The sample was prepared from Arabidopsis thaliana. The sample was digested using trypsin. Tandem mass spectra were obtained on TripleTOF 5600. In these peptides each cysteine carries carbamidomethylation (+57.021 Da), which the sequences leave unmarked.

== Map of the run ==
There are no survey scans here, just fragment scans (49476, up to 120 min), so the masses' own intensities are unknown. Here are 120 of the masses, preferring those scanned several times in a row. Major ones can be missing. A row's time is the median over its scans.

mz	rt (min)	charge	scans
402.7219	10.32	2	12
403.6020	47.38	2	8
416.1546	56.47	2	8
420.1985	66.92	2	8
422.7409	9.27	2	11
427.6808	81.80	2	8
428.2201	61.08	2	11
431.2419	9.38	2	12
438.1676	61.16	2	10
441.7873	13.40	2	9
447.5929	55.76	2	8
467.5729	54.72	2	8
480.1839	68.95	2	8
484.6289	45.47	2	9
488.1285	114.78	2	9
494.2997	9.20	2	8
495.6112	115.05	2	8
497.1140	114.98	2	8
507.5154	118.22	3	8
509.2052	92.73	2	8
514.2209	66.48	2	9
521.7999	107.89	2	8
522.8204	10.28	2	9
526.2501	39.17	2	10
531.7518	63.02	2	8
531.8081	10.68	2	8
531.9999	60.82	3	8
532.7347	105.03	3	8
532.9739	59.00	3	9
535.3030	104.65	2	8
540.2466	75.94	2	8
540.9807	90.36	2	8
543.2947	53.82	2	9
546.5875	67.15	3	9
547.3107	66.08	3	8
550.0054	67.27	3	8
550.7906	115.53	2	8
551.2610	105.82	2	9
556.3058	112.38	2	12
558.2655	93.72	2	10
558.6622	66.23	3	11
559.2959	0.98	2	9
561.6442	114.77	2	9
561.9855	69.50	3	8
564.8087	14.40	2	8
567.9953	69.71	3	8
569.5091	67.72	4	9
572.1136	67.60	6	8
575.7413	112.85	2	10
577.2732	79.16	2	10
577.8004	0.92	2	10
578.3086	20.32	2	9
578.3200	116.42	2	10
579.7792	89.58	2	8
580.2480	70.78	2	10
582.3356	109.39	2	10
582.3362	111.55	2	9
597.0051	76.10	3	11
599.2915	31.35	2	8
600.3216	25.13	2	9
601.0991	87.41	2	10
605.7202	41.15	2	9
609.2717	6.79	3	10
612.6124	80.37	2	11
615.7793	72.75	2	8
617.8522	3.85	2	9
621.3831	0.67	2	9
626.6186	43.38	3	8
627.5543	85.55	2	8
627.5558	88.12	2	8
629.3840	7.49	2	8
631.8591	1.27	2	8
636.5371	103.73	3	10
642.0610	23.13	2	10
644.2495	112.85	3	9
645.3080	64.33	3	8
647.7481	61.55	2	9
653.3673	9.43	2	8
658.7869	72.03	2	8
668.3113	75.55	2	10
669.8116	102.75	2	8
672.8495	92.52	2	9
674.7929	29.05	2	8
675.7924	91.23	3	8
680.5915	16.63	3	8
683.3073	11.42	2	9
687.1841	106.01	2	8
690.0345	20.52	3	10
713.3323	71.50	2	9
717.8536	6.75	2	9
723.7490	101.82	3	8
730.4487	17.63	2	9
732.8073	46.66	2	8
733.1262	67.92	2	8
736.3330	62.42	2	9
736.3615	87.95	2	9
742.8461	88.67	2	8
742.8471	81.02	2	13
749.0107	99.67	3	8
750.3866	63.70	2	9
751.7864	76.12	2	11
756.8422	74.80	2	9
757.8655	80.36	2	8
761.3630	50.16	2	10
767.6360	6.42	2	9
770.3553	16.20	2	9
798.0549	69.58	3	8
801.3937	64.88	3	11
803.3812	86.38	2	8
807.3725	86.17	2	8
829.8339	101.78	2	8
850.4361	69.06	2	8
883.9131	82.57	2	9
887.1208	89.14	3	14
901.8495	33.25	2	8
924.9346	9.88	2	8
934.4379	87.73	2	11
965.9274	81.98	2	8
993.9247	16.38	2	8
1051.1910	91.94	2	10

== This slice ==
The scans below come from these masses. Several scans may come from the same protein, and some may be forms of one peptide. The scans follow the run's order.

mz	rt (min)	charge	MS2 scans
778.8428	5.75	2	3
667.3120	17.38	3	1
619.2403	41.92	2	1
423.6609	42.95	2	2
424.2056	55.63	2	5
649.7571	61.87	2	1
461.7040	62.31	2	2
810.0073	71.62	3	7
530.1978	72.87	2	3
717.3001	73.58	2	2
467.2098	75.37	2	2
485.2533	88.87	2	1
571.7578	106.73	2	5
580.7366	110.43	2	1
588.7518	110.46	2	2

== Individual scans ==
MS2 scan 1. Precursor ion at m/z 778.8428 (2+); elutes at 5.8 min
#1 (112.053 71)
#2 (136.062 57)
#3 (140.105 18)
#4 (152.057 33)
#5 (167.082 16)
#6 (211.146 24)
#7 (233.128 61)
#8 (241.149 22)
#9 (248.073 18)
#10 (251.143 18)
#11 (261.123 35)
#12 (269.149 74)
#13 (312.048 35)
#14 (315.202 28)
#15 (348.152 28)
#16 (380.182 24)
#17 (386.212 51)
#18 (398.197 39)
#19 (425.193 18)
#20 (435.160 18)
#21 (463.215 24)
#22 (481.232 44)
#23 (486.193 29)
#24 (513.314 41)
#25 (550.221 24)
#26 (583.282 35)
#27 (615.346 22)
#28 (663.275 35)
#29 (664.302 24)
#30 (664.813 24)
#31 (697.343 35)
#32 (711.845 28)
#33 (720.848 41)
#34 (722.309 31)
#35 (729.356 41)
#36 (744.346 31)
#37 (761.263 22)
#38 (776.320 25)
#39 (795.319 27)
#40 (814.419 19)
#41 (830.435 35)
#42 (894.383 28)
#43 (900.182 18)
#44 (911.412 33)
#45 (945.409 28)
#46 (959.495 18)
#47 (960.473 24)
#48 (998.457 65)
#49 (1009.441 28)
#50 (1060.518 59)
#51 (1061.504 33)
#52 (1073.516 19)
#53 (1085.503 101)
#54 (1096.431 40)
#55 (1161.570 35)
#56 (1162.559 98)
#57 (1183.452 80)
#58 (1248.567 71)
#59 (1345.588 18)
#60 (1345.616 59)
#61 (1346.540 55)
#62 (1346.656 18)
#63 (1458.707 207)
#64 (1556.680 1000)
Ion assignments:
- 386.212: y_3
- 795.319: y_6
- 894.383: y_7
- 1096.431: y_9
- 1183.452: y_10
- 1346.540: y_11
- 722.309: y_12++
- 211.146: b_2
- 697.343: y_6-H3PO4
- 998.457: y_9-H3PO4
- 1085.503: y_10-H3PO4
- 1248.567: y_11-H3PO4
- 1345.616: y_12-H3PO4
- 744.346: b_7-H2O
- 1556.680: p
Suggested sequence: LPYSSDVNQS[Phospho]PNR [near certain]
Source protein: Cellulose synthase A catalytic subunit 3 [UDP-forming] (CESA3, Q941L0)

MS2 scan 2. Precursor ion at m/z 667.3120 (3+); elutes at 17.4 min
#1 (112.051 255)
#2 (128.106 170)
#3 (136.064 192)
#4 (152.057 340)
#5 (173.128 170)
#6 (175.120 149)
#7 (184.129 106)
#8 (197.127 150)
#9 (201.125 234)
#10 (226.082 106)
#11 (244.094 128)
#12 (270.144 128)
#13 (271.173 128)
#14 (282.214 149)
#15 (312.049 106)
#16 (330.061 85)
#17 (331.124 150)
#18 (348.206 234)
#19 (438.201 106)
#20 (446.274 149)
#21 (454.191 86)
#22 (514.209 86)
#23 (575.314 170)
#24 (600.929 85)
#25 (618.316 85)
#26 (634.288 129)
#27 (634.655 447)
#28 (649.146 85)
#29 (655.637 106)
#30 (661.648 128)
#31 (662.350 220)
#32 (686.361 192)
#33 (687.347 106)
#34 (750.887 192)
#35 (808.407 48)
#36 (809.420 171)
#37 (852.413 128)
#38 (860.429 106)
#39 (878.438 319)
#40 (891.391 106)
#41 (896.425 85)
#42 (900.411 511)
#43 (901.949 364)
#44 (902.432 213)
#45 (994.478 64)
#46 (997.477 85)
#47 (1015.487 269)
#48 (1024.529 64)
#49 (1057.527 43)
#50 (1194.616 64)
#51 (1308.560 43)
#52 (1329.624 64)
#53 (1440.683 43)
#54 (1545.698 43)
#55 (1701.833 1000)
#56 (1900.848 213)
Ion assignments:
- 175.120: y_1
- 446.274: y_4
- 575.314: y_5
- 662.350: y_6
- 809.420: y_7
- 900.411: y_15++
- 1900.848: y_16
- 201.125: b_2
- 1024.529: b_9
- 271.173: y_2-NH3
- 878.438: y_8-H3PO4
- 1015.487: y_9-H3PO4
- 686.361: y_12-H3PO4++
- 750.887: y_13-H3PO4++
- 1701.833: y_15-H3PO4
- 901.949: y_16-H3PO4++
- 270.144: b_3-H2O
- 514.209: b_5-NH3
- 173.128: a_2
- 634.655: p-H3PO4+++
- 661.648: p-NH3+++
- 226.082: internal-NE-H2O
- 244.094: internal-NE
- 331.124: internal-SNE
Suggested sequence: VTSNEVTRHS[Phospho]FSESALR [near certain]
Source protein: J domain-containing protein required for chloroplast accumulation response 1 (JAC1, Q9C9Q4)

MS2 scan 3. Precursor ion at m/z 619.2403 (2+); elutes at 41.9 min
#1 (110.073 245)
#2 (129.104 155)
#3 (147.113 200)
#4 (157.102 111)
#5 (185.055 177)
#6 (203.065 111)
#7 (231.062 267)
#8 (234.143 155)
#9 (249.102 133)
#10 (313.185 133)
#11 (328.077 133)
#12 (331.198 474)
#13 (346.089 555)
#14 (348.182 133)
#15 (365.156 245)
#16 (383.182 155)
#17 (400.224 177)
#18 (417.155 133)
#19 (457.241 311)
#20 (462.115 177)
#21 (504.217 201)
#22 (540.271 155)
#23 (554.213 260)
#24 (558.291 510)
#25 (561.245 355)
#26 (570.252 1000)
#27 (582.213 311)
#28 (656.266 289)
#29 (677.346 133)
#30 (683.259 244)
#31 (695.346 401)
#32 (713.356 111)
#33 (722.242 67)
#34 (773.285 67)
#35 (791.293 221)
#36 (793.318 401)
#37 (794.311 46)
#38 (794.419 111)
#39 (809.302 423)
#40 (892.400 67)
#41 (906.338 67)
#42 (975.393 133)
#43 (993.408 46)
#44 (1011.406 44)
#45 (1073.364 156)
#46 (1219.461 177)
Ion assignments:
- 147.113: y_1
- 234.143: y_2
- 331.198: y_3
- 656.266: y_6
- 793.318: y_7
- 892.400: y_8
- 504.217: y_9++
- 231.062: b_2
- 346.089: b_3
- 582.213: b_5
- 683.259: b_6
- 313.185: y_3-H2O
- 400.224: y_4-H3PO4
- 457.241: y_5-H3PO4
- 558.291: y_6-H3PO4
- 695.346: y_7-H3PO4
- 348.182: y_7-H3PO4++
- 794.419: y_8-H3PO4
- 328.077: b_3-H2O
- 809.302: b_8-H3PO4
- 993.408: b_10-H3PO4
- 1073.364: b_10-H2O
- 203.065: a_2
- 570.252: p-H3PO4++
- 110.073: imm. H
Suggested sequence: DDDVHTGS[Phospho]PSK [near certain]
Source protein: Uncharacterized protein AT4g24200 (T22A6.30, Q9STX4)

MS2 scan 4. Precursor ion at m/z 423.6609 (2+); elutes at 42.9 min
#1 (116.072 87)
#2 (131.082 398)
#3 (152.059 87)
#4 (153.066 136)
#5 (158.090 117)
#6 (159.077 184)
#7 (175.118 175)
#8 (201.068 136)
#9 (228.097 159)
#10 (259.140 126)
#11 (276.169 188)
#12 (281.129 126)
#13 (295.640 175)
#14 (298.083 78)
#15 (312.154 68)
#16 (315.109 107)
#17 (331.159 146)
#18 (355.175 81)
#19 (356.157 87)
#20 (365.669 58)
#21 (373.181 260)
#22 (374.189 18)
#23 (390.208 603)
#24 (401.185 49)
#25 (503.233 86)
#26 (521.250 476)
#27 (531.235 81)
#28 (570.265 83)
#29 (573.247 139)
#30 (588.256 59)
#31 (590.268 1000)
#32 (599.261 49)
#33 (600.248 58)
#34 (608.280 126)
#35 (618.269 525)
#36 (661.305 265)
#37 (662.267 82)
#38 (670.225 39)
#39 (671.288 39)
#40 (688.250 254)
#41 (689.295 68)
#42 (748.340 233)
Ion assignments:
- 175.118: y_1
- 276.169: y_2
- 390.208: y_3
- 521.250: y_4
- 688.250: y_5
- 159.077: b_2
- 158.090: y_1-NH3
- 259.140: y_2-NH3
- 373.181: y_3-NH3
- 503.233: y_4-H2O
- 590.268: y_5-H3PO4
- 670.225: y_5-H2O
- 295.640: y_5-H3PO4++
- 661.305: y_6-H3PO4
- 331.159: y_6-H3PO4++
- 228.097: b_3-H3PO4
- 131.082: a_2
- 298.083: a_3
Suggested sequence: SAS[Phospho]MNTR [near certain]
Source protein: Eukaryotic translation initiation factor isoform 4G-1 (EIF(ISO)4G1, Q93ZT6)

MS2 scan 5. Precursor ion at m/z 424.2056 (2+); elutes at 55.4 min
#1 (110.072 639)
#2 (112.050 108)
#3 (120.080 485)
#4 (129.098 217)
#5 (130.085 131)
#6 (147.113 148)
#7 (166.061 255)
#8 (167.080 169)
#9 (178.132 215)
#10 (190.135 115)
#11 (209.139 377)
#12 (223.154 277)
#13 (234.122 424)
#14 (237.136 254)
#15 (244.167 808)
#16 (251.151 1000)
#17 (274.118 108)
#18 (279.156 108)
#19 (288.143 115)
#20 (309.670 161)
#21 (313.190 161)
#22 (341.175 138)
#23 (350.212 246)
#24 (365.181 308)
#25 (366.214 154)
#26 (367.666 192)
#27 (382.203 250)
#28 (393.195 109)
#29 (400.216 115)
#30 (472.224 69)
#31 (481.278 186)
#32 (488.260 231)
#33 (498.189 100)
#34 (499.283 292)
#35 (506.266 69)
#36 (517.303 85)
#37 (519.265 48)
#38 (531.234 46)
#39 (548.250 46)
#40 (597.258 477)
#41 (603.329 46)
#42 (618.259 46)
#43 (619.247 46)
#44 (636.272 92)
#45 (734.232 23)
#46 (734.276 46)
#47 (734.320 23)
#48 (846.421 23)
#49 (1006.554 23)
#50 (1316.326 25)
Ion assignments:
- 147.113: y_1
- 244.167: y_2
- 498.189: y_4
- 597.258: y_5
- 734.320: y_6
- 367.666: y_6++
- 251.151: b_2
- 350.212: b_3
- 130.085: y_1-NH3
- 313.190: y_3-H3PO4
- 400.216: y_4-H3PO4
- 499.283: y_5-H3PO4
- 506.266: b_5-H3PO4
- 603.329: b_6-H3PO4
- 223.154: a_2
- 209.139: internal-HV-CO
- 237.136: internal-HV
- 110.072: imm. H
Suggested sequence: LHVSS[Phospho]PK [very likely]; or LHVS[Phospho]SPK [long shot]
The site of the modification is ambiguous.
Source protein: ATP-dependent helicase BRM (BRM, Q6EVK6)

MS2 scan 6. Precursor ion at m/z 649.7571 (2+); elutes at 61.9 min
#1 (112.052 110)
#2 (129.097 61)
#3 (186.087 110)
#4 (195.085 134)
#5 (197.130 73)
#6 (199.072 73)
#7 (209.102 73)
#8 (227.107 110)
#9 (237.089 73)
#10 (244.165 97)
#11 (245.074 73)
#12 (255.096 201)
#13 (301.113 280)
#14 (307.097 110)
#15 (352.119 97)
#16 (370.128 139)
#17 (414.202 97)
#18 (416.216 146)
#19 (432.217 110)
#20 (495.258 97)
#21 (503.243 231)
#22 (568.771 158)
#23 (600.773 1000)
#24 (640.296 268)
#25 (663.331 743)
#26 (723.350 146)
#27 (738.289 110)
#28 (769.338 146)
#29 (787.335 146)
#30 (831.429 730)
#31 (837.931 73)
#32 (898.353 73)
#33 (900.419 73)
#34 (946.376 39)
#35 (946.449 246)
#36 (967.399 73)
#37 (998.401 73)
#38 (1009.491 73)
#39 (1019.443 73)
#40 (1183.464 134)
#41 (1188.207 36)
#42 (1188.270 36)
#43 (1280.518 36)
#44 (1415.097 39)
Ion assignments:
- 738.289: y_6
- 998.401: y_8
- 1183.464: y_10
- 301.113: b_3
- 414.202: b_4
- 769.338: b_7
- 432.217: y_4-H3PO4
- 503.243: y_5-H3PO4
- 640.296: y_6-H3PO4
- 787.335: y_7-H3PO4
- 900.419: y_8-H3PO4
- 967.399: b_9-H2O
- 600.773: p-H3PO4++
Suggested sequence: DGQLM[Oxidation]HAESS[Phospho]K [toss-up]; or DGQLM[Oxidation]HAES[Phospho]SK [toss-up]
The site of the modification is ambiguous.
Source protein: a variant or close relative of Ser-Thr protein kinase-like protein (Q9LSH3)

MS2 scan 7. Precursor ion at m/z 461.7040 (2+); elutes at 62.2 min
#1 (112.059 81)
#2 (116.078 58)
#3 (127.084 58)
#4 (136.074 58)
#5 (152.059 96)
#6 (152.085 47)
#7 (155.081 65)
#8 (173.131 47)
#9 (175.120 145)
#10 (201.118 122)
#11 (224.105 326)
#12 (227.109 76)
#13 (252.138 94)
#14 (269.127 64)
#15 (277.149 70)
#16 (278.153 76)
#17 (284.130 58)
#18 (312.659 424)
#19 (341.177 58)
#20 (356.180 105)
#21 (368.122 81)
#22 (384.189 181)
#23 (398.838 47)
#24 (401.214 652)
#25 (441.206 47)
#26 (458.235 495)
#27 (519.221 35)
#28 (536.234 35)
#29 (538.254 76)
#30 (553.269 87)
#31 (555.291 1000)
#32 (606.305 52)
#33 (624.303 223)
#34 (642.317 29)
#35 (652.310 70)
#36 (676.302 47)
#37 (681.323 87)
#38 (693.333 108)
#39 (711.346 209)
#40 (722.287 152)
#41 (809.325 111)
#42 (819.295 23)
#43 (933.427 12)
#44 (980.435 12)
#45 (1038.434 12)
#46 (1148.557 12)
Ion assignments:
- 175.120: y_1
- 401.214: y_3
- 458.235: y_4
- 555.291: y_5
- 278.153: y_5++
- 722.287: y_6
- 809.325: y_7
- 368.122: b_3
- 384.189: y_3-NH3
- 441.206: y_4-NH3
- 538.254: y_5-NH3
- 624.303: y_6-H3PO4
- 312.659: y_6-H3PO4++
- 711.346: y_7-H3PO4
- 356.180: y_7-H3PO4++
- 173.131: a_2
- 155.081: internal-PG
Suggested sequence: LSS[Phospho]PGPER [near certain]
Source protein: BEACH domain-containing protein C2 (BCHC2, F4IG73)

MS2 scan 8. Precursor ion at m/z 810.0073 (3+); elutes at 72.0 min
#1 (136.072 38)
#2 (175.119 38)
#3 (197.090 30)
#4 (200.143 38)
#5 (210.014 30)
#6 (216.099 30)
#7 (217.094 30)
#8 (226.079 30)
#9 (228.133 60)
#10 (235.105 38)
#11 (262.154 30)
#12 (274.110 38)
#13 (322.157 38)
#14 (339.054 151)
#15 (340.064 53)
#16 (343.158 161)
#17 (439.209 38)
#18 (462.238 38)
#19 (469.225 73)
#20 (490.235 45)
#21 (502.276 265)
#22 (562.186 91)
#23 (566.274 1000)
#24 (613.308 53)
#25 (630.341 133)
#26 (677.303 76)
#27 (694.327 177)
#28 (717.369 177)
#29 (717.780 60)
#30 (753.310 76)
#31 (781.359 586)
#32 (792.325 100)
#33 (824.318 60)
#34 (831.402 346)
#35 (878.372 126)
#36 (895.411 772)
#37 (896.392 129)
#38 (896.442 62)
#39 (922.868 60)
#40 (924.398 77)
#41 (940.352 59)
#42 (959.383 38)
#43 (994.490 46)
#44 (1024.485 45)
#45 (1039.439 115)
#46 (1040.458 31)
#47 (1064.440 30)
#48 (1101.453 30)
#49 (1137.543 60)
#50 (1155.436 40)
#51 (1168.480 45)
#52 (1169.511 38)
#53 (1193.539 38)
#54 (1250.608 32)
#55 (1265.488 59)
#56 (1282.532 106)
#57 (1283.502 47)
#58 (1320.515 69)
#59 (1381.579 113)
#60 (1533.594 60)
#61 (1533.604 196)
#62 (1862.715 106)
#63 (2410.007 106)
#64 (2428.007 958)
Ion assignments: no ion series assigned
Suggested sequence: no reliable match

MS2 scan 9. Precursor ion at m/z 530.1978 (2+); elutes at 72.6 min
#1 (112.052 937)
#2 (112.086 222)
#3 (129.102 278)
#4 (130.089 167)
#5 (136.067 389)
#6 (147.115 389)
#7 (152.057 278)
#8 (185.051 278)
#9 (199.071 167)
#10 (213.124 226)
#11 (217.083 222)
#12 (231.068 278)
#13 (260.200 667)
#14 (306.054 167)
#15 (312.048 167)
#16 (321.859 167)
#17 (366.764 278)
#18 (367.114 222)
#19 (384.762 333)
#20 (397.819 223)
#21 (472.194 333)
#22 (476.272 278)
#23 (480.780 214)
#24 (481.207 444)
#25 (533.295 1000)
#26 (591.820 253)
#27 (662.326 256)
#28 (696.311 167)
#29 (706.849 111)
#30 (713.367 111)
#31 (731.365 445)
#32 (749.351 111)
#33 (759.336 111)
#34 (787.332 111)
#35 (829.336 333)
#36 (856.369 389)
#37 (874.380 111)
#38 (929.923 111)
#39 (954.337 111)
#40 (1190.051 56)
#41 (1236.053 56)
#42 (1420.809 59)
Ion assignments:
- 147.115: y_1
- 260.200: y_2
- 476.272: y_4
- 533.295: y_5
- 662.326: y_6
- 829.336: y_7
- 129.102: y_1-H2O
- 731.365: y_7-H3PO4
- 481.207: p-H3PO4++
Suggested sequence: DDS[Phospho]EGSELK [near certain]
Source protein: GTP-binding protein OBGC, chloroplastic (OBGL, Q8L7L0)

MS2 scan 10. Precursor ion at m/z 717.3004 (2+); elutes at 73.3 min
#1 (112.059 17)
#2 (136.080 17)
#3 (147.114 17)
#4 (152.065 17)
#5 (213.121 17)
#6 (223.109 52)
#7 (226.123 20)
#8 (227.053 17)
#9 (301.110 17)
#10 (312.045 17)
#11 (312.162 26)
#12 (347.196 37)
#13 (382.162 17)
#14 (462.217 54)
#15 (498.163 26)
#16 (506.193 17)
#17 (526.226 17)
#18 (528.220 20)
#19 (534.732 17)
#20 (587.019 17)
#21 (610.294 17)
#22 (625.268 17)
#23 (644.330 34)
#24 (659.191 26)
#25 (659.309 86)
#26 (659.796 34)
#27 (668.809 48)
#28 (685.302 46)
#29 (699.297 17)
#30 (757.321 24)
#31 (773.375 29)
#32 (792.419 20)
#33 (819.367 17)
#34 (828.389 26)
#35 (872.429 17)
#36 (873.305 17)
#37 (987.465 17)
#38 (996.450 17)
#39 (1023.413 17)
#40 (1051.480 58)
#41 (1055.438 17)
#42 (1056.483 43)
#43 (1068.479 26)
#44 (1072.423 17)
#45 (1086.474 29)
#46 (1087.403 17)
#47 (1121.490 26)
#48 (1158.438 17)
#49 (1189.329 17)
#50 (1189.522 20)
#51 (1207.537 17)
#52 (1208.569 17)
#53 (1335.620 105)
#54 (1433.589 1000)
Ion assignments:
- 147.114: y_1
- 347.196: y_3
- 462.217: y_4
- 1051.480: y_9
- 526.226: y_9++
- 498.163: b_4
- 873.305: b_7
- 1087.403: b_9
- 1158.438: b_10
- 644.330: y_6-CH4SO
- 819.367: y_7-H2O
- 987.465: y_9-CH4SO
- 1207.537: y_11-H3PO4
- 1189.522: b_11-H3PO4
- 685.302: p-CH4SO++
- 1433.589: p
Suggested sequence: KS[Phospho]SDVEM[Oxidation]VDAEK [toss-up]; or KSS[Phospho]DVEM[Oxidation]VDAEK [toss-up]
The site of the modification is ambiguous.
Source protein: Nucleolin 1 (NUCL1, Q9FVQ1)

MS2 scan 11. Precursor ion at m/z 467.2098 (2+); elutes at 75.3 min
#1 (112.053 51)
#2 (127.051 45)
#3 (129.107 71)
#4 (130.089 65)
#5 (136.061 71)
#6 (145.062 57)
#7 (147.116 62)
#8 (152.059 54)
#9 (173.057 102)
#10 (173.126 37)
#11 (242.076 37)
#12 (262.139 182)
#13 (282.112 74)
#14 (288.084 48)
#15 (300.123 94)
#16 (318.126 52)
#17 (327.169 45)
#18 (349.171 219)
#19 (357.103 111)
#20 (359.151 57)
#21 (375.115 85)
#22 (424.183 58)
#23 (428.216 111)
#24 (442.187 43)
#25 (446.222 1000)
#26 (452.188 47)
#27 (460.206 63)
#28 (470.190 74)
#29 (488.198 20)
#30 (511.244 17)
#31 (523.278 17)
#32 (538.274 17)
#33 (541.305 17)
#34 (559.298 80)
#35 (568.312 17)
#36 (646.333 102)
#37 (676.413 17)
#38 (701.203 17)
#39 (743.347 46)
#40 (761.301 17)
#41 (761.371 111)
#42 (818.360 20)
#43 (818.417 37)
Ion assignments:
- 262.139: y_2
- 349.171: y_3
- 446.222: y_4
- 559.298: y_5
- 646.333: y_6
- 761.371: y_7
- 173.057: b_2
- 288.084: b_3
- 375.115: b_4
- 488.198: b_5
- 130.089: y_1-NH3
- 428.216: y_4-H2O
- 541.305: y_5-H2O
- 743.347: y_7-H2O
- 357.103: b_4-H2O
- 470.190: b_5-H2O
- 145.062: a_2
- 460.206: a_5
Suggested sequence: N[Deamidated]GDSIPSDK [near certain]
Source protein: Citrate synthase 4, mitochondrial (CSY4, P20115)

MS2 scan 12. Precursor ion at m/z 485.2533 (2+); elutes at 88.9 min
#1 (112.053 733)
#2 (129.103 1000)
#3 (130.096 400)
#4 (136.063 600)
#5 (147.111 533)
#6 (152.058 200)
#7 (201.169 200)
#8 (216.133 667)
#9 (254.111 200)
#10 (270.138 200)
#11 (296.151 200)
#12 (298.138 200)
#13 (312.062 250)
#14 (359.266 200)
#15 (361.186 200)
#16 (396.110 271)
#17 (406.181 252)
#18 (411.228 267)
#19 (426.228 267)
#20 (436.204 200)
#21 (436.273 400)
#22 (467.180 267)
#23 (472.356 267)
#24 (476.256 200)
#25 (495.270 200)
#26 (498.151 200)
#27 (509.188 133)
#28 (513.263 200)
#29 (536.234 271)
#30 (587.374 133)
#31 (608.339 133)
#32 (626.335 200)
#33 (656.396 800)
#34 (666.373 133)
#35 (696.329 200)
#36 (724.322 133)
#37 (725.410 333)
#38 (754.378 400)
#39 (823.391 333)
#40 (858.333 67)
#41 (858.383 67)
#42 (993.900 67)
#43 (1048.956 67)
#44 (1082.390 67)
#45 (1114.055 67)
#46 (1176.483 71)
Ion assignments:
- 147.111: y_1
- 359.266: y_3
- 472.356: y_4
- 587.374: y_5
- 754.378: y_6
- 216.133: b_2
- 498.151: b_4
- 724.322: b_6
- 823.391: b_7
- 129.103: y_1-H2O
- 656.396: y_6-H3PO4
- 513.263: b_5-H3PO4
- 725.410: b_7-H3PO4
- 696.329: a_6
- 436.273: p-H3PO4++
- 476.256: p-H2O++
Suggested sequence: SKS[Phospho]DLIVK [near certain]
Source protein: Uncharacterized protein T25B15_20 (T25B15_20, Q9FT57)

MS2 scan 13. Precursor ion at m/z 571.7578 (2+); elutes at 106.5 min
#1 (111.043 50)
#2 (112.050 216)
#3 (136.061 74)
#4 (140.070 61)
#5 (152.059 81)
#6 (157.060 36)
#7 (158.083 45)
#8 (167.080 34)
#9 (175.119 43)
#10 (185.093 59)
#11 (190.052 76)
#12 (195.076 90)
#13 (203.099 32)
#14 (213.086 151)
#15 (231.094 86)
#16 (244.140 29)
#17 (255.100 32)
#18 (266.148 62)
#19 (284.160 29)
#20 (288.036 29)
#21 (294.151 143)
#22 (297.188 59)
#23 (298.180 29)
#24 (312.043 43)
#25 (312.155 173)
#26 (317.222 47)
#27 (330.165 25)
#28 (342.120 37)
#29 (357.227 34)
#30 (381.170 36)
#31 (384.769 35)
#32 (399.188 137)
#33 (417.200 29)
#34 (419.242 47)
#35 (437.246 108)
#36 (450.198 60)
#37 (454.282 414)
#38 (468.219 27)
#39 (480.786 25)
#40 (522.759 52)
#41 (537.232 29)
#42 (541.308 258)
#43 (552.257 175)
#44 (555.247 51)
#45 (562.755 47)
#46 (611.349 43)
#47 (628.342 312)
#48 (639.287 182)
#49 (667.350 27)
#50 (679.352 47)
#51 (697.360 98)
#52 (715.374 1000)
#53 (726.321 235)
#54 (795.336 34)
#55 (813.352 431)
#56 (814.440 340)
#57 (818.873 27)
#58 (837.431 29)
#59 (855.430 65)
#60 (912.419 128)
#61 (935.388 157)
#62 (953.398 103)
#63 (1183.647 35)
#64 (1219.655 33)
Ion assignments:
- 175.119: y_1
- 342.120: y_2
- 552.257: y_4
- 639.287: y_5
- 726.321: y_6
- 813.352: y_7
- 912.419: y_8
- 231.094: b_2
- 330.165: b_3
- 417.200: b_4
- 244.140: y_2-H3PO4
- 357.227: y_3-H3PO4
- 454.282: y_4-H3PO4
- 541.308: y_5-H3PO4
- 628.342: y_6-H3PO4
- 715.374: y_7-H3PO4
- 795.336: y_7-H2O
- 814.440: y_8-H3PO4
- 213.086: b_2-H2O
- 312.155: b_3-H2O
- 399.188: b_4-H2O
- 562.755: p-H2O++
- 185.093: internal-SP
Suggested sequence: ETVSSSPLS[Phospho]R [near certain]
Source protein: J domain-containing protein required for chloroplast accumulation response 1 (JAC1, Q9C9Q4)

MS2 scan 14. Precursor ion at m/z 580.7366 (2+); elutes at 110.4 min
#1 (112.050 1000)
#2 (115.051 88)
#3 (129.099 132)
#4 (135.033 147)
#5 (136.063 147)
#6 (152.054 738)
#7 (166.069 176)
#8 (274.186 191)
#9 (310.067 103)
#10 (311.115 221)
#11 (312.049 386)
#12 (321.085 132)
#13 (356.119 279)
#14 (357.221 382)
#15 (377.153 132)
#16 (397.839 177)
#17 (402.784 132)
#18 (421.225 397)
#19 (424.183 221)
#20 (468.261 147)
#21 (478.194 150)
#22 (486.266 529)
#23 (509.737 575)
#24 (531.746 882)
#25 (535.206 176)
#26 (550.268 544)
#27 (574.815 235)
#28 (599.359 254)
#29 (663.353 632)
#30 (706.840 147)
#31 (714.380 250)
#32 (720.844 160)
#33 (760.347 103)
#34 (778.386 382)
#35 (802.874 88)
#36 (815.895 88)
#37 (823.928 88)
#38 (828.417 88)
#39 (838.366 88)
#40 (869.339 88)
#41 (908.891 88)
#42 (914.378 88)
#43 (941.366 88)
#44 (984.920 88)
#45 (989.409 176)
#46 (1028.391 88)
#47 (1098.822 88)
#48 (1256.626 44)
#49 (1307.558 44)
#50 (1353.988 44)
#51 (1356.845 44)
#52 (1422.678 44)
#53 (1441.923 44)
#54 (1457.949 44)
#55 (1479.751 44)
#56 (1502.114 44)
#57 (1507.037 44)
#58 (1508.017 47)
Ion assignments:
- 274.186: y_2
- 421.225: y_3
- 550.268: y_4
- 663.353: y_5
- 778.386: y_6
- 599.359: y_5-CH4SO
- 714.380: y_6-CH4SO
- 531.746: p-H3PO4++
Suggested sequence: TS[Phospho]NDLEM[Oxidation]VR [toss-up]; or T[Phospho]SNDLEM[Oxidation]VR [toss-up]
The site of the modification is ambiguous.
Source protein: BEACH domain-containing protein C2 (BCHC2, F4IG73)

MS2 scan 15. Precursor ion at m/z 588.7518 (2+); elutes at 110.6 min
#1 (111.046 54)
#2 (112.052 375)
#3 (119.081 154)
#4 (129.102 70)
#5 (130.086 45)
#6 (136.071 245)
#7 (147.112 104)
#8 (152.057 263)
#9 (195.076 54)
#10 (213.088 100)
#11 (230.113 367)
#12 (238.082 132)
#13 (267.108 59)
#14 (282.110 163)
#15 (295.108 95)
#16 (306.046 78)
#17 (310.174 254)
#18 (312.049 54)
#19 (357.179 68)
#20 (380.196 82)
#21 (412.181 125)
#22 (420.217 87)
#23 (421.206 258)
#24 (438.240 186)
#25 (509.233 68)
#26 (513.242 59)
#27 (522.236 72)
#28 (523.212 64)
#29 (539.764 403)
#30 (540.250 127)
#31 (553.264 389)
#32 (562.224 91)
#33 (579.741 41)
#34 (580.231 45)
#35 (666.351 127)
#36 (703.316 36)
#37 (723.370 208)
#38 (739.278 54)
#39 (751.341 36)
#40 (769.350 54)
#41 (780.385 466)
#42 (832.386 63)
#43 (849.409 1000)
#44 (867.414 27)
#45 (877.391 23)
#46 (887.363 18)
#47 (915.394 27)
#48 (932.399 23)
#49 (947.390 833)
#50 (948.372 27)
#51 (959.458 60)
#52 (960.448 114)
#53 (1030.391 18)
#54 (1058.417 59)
Ion assignments:
- 147.112: y_1
- 310.174: y_2
- 438.240: y_3
- 553.264: y_4
- 666.351: y_5
- 723.370: y_6
- 780.385: y_7
- 947.390: y_8
- 230.113: b_2
- 739.278: b_7
- 1030.391: b_9
- 129.102: y_1-H2O
- 130.086: y_1-NH3
- 421.206: y_3-NH3
- 849.409: y_8-H3PO4
- 1058.417: y_9-NH3
- 213.088: b_2-NH3
- 769.350: b_8-H3PO4
- 932.399: b_9-H3PO4
- 539.764: p-H3PO4++
- 579.741: p-H2O++
- 580.231: p-NH3++
- 357.179: internal-LDQ
Suggested sequence: TQS[Phospho]GGLDQYK [near certain]
Source protein: Transcription factor bHLH122 (BHLH122, Q9C690)

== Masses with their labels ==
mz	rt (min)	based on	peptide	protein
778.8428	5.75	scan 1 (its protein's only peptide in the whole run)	LPYSSDVNQS[Phospho]PNR	CESA3 (rests on one peptide)
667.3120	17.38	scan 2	VTSNEVTRHS[Phospho]FSESALR	JAC1
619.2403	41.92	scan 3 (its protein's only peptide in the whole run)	DDDVHTGS[Phospho]PSK	T22A6.30 (rests on one peptide)
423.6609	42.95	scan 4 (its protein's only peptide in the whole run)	SAS[Phospho]MNTR	EIF(ISO)4G1 (rests on one peptide)
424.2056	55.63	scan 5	LHVSS[Phospho]PK (site uncertain)	BRM
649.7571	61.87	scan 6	DGQLM[Oxidation]HAESS[Phospho]K (site uncertain)	a variant or close relative of Ser-Thr protein kinase-like protein (Q9LSH3)
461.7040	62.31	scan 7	LSS[Phospho]PGPER	BCHC2
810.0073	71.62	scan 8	not assigned	-
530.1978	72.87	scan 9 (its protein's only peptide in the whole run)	DDS[Phospho]EGSELK	OBGL (rests on one peptide)
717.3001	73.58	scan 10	KS[Phospho]SDVEM[Oxidation]VDAEK (site uncertain)	NUCL1
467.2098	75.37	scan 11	N[Deamidated]GDSIPSDK	CSY4
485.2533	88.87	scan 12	SKS[Phospho]DLIVK	Uncharacterized protein T25B15_20 (Q9FT57)
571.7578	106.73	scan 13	ETVSSSPLS[Phospho]R	JAC1
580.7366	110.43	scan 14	TS[Phospho]NDLEM[Oxidation]VR (site uncertain)	BCHC2
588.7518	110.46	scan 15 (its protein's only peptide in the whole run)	TQS[Phospho]GGLDQYK	BHLH122 (rests on one peptide)

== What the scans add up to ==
- Scans 2 and 13: 2 peptides of J domain-containing protein required for chloroplast accumulation response 1 (JAC1, Q9C9Q4). These scans cover residues 47-63 and 161-170 of its 651 residues.
- Scans 7 and 14: 2 peptides of BEACH domain-containing protein C2 (BCHC2, F4IG73). These scans cover residues 109-116 and 2130-2138 of its 3001 residues.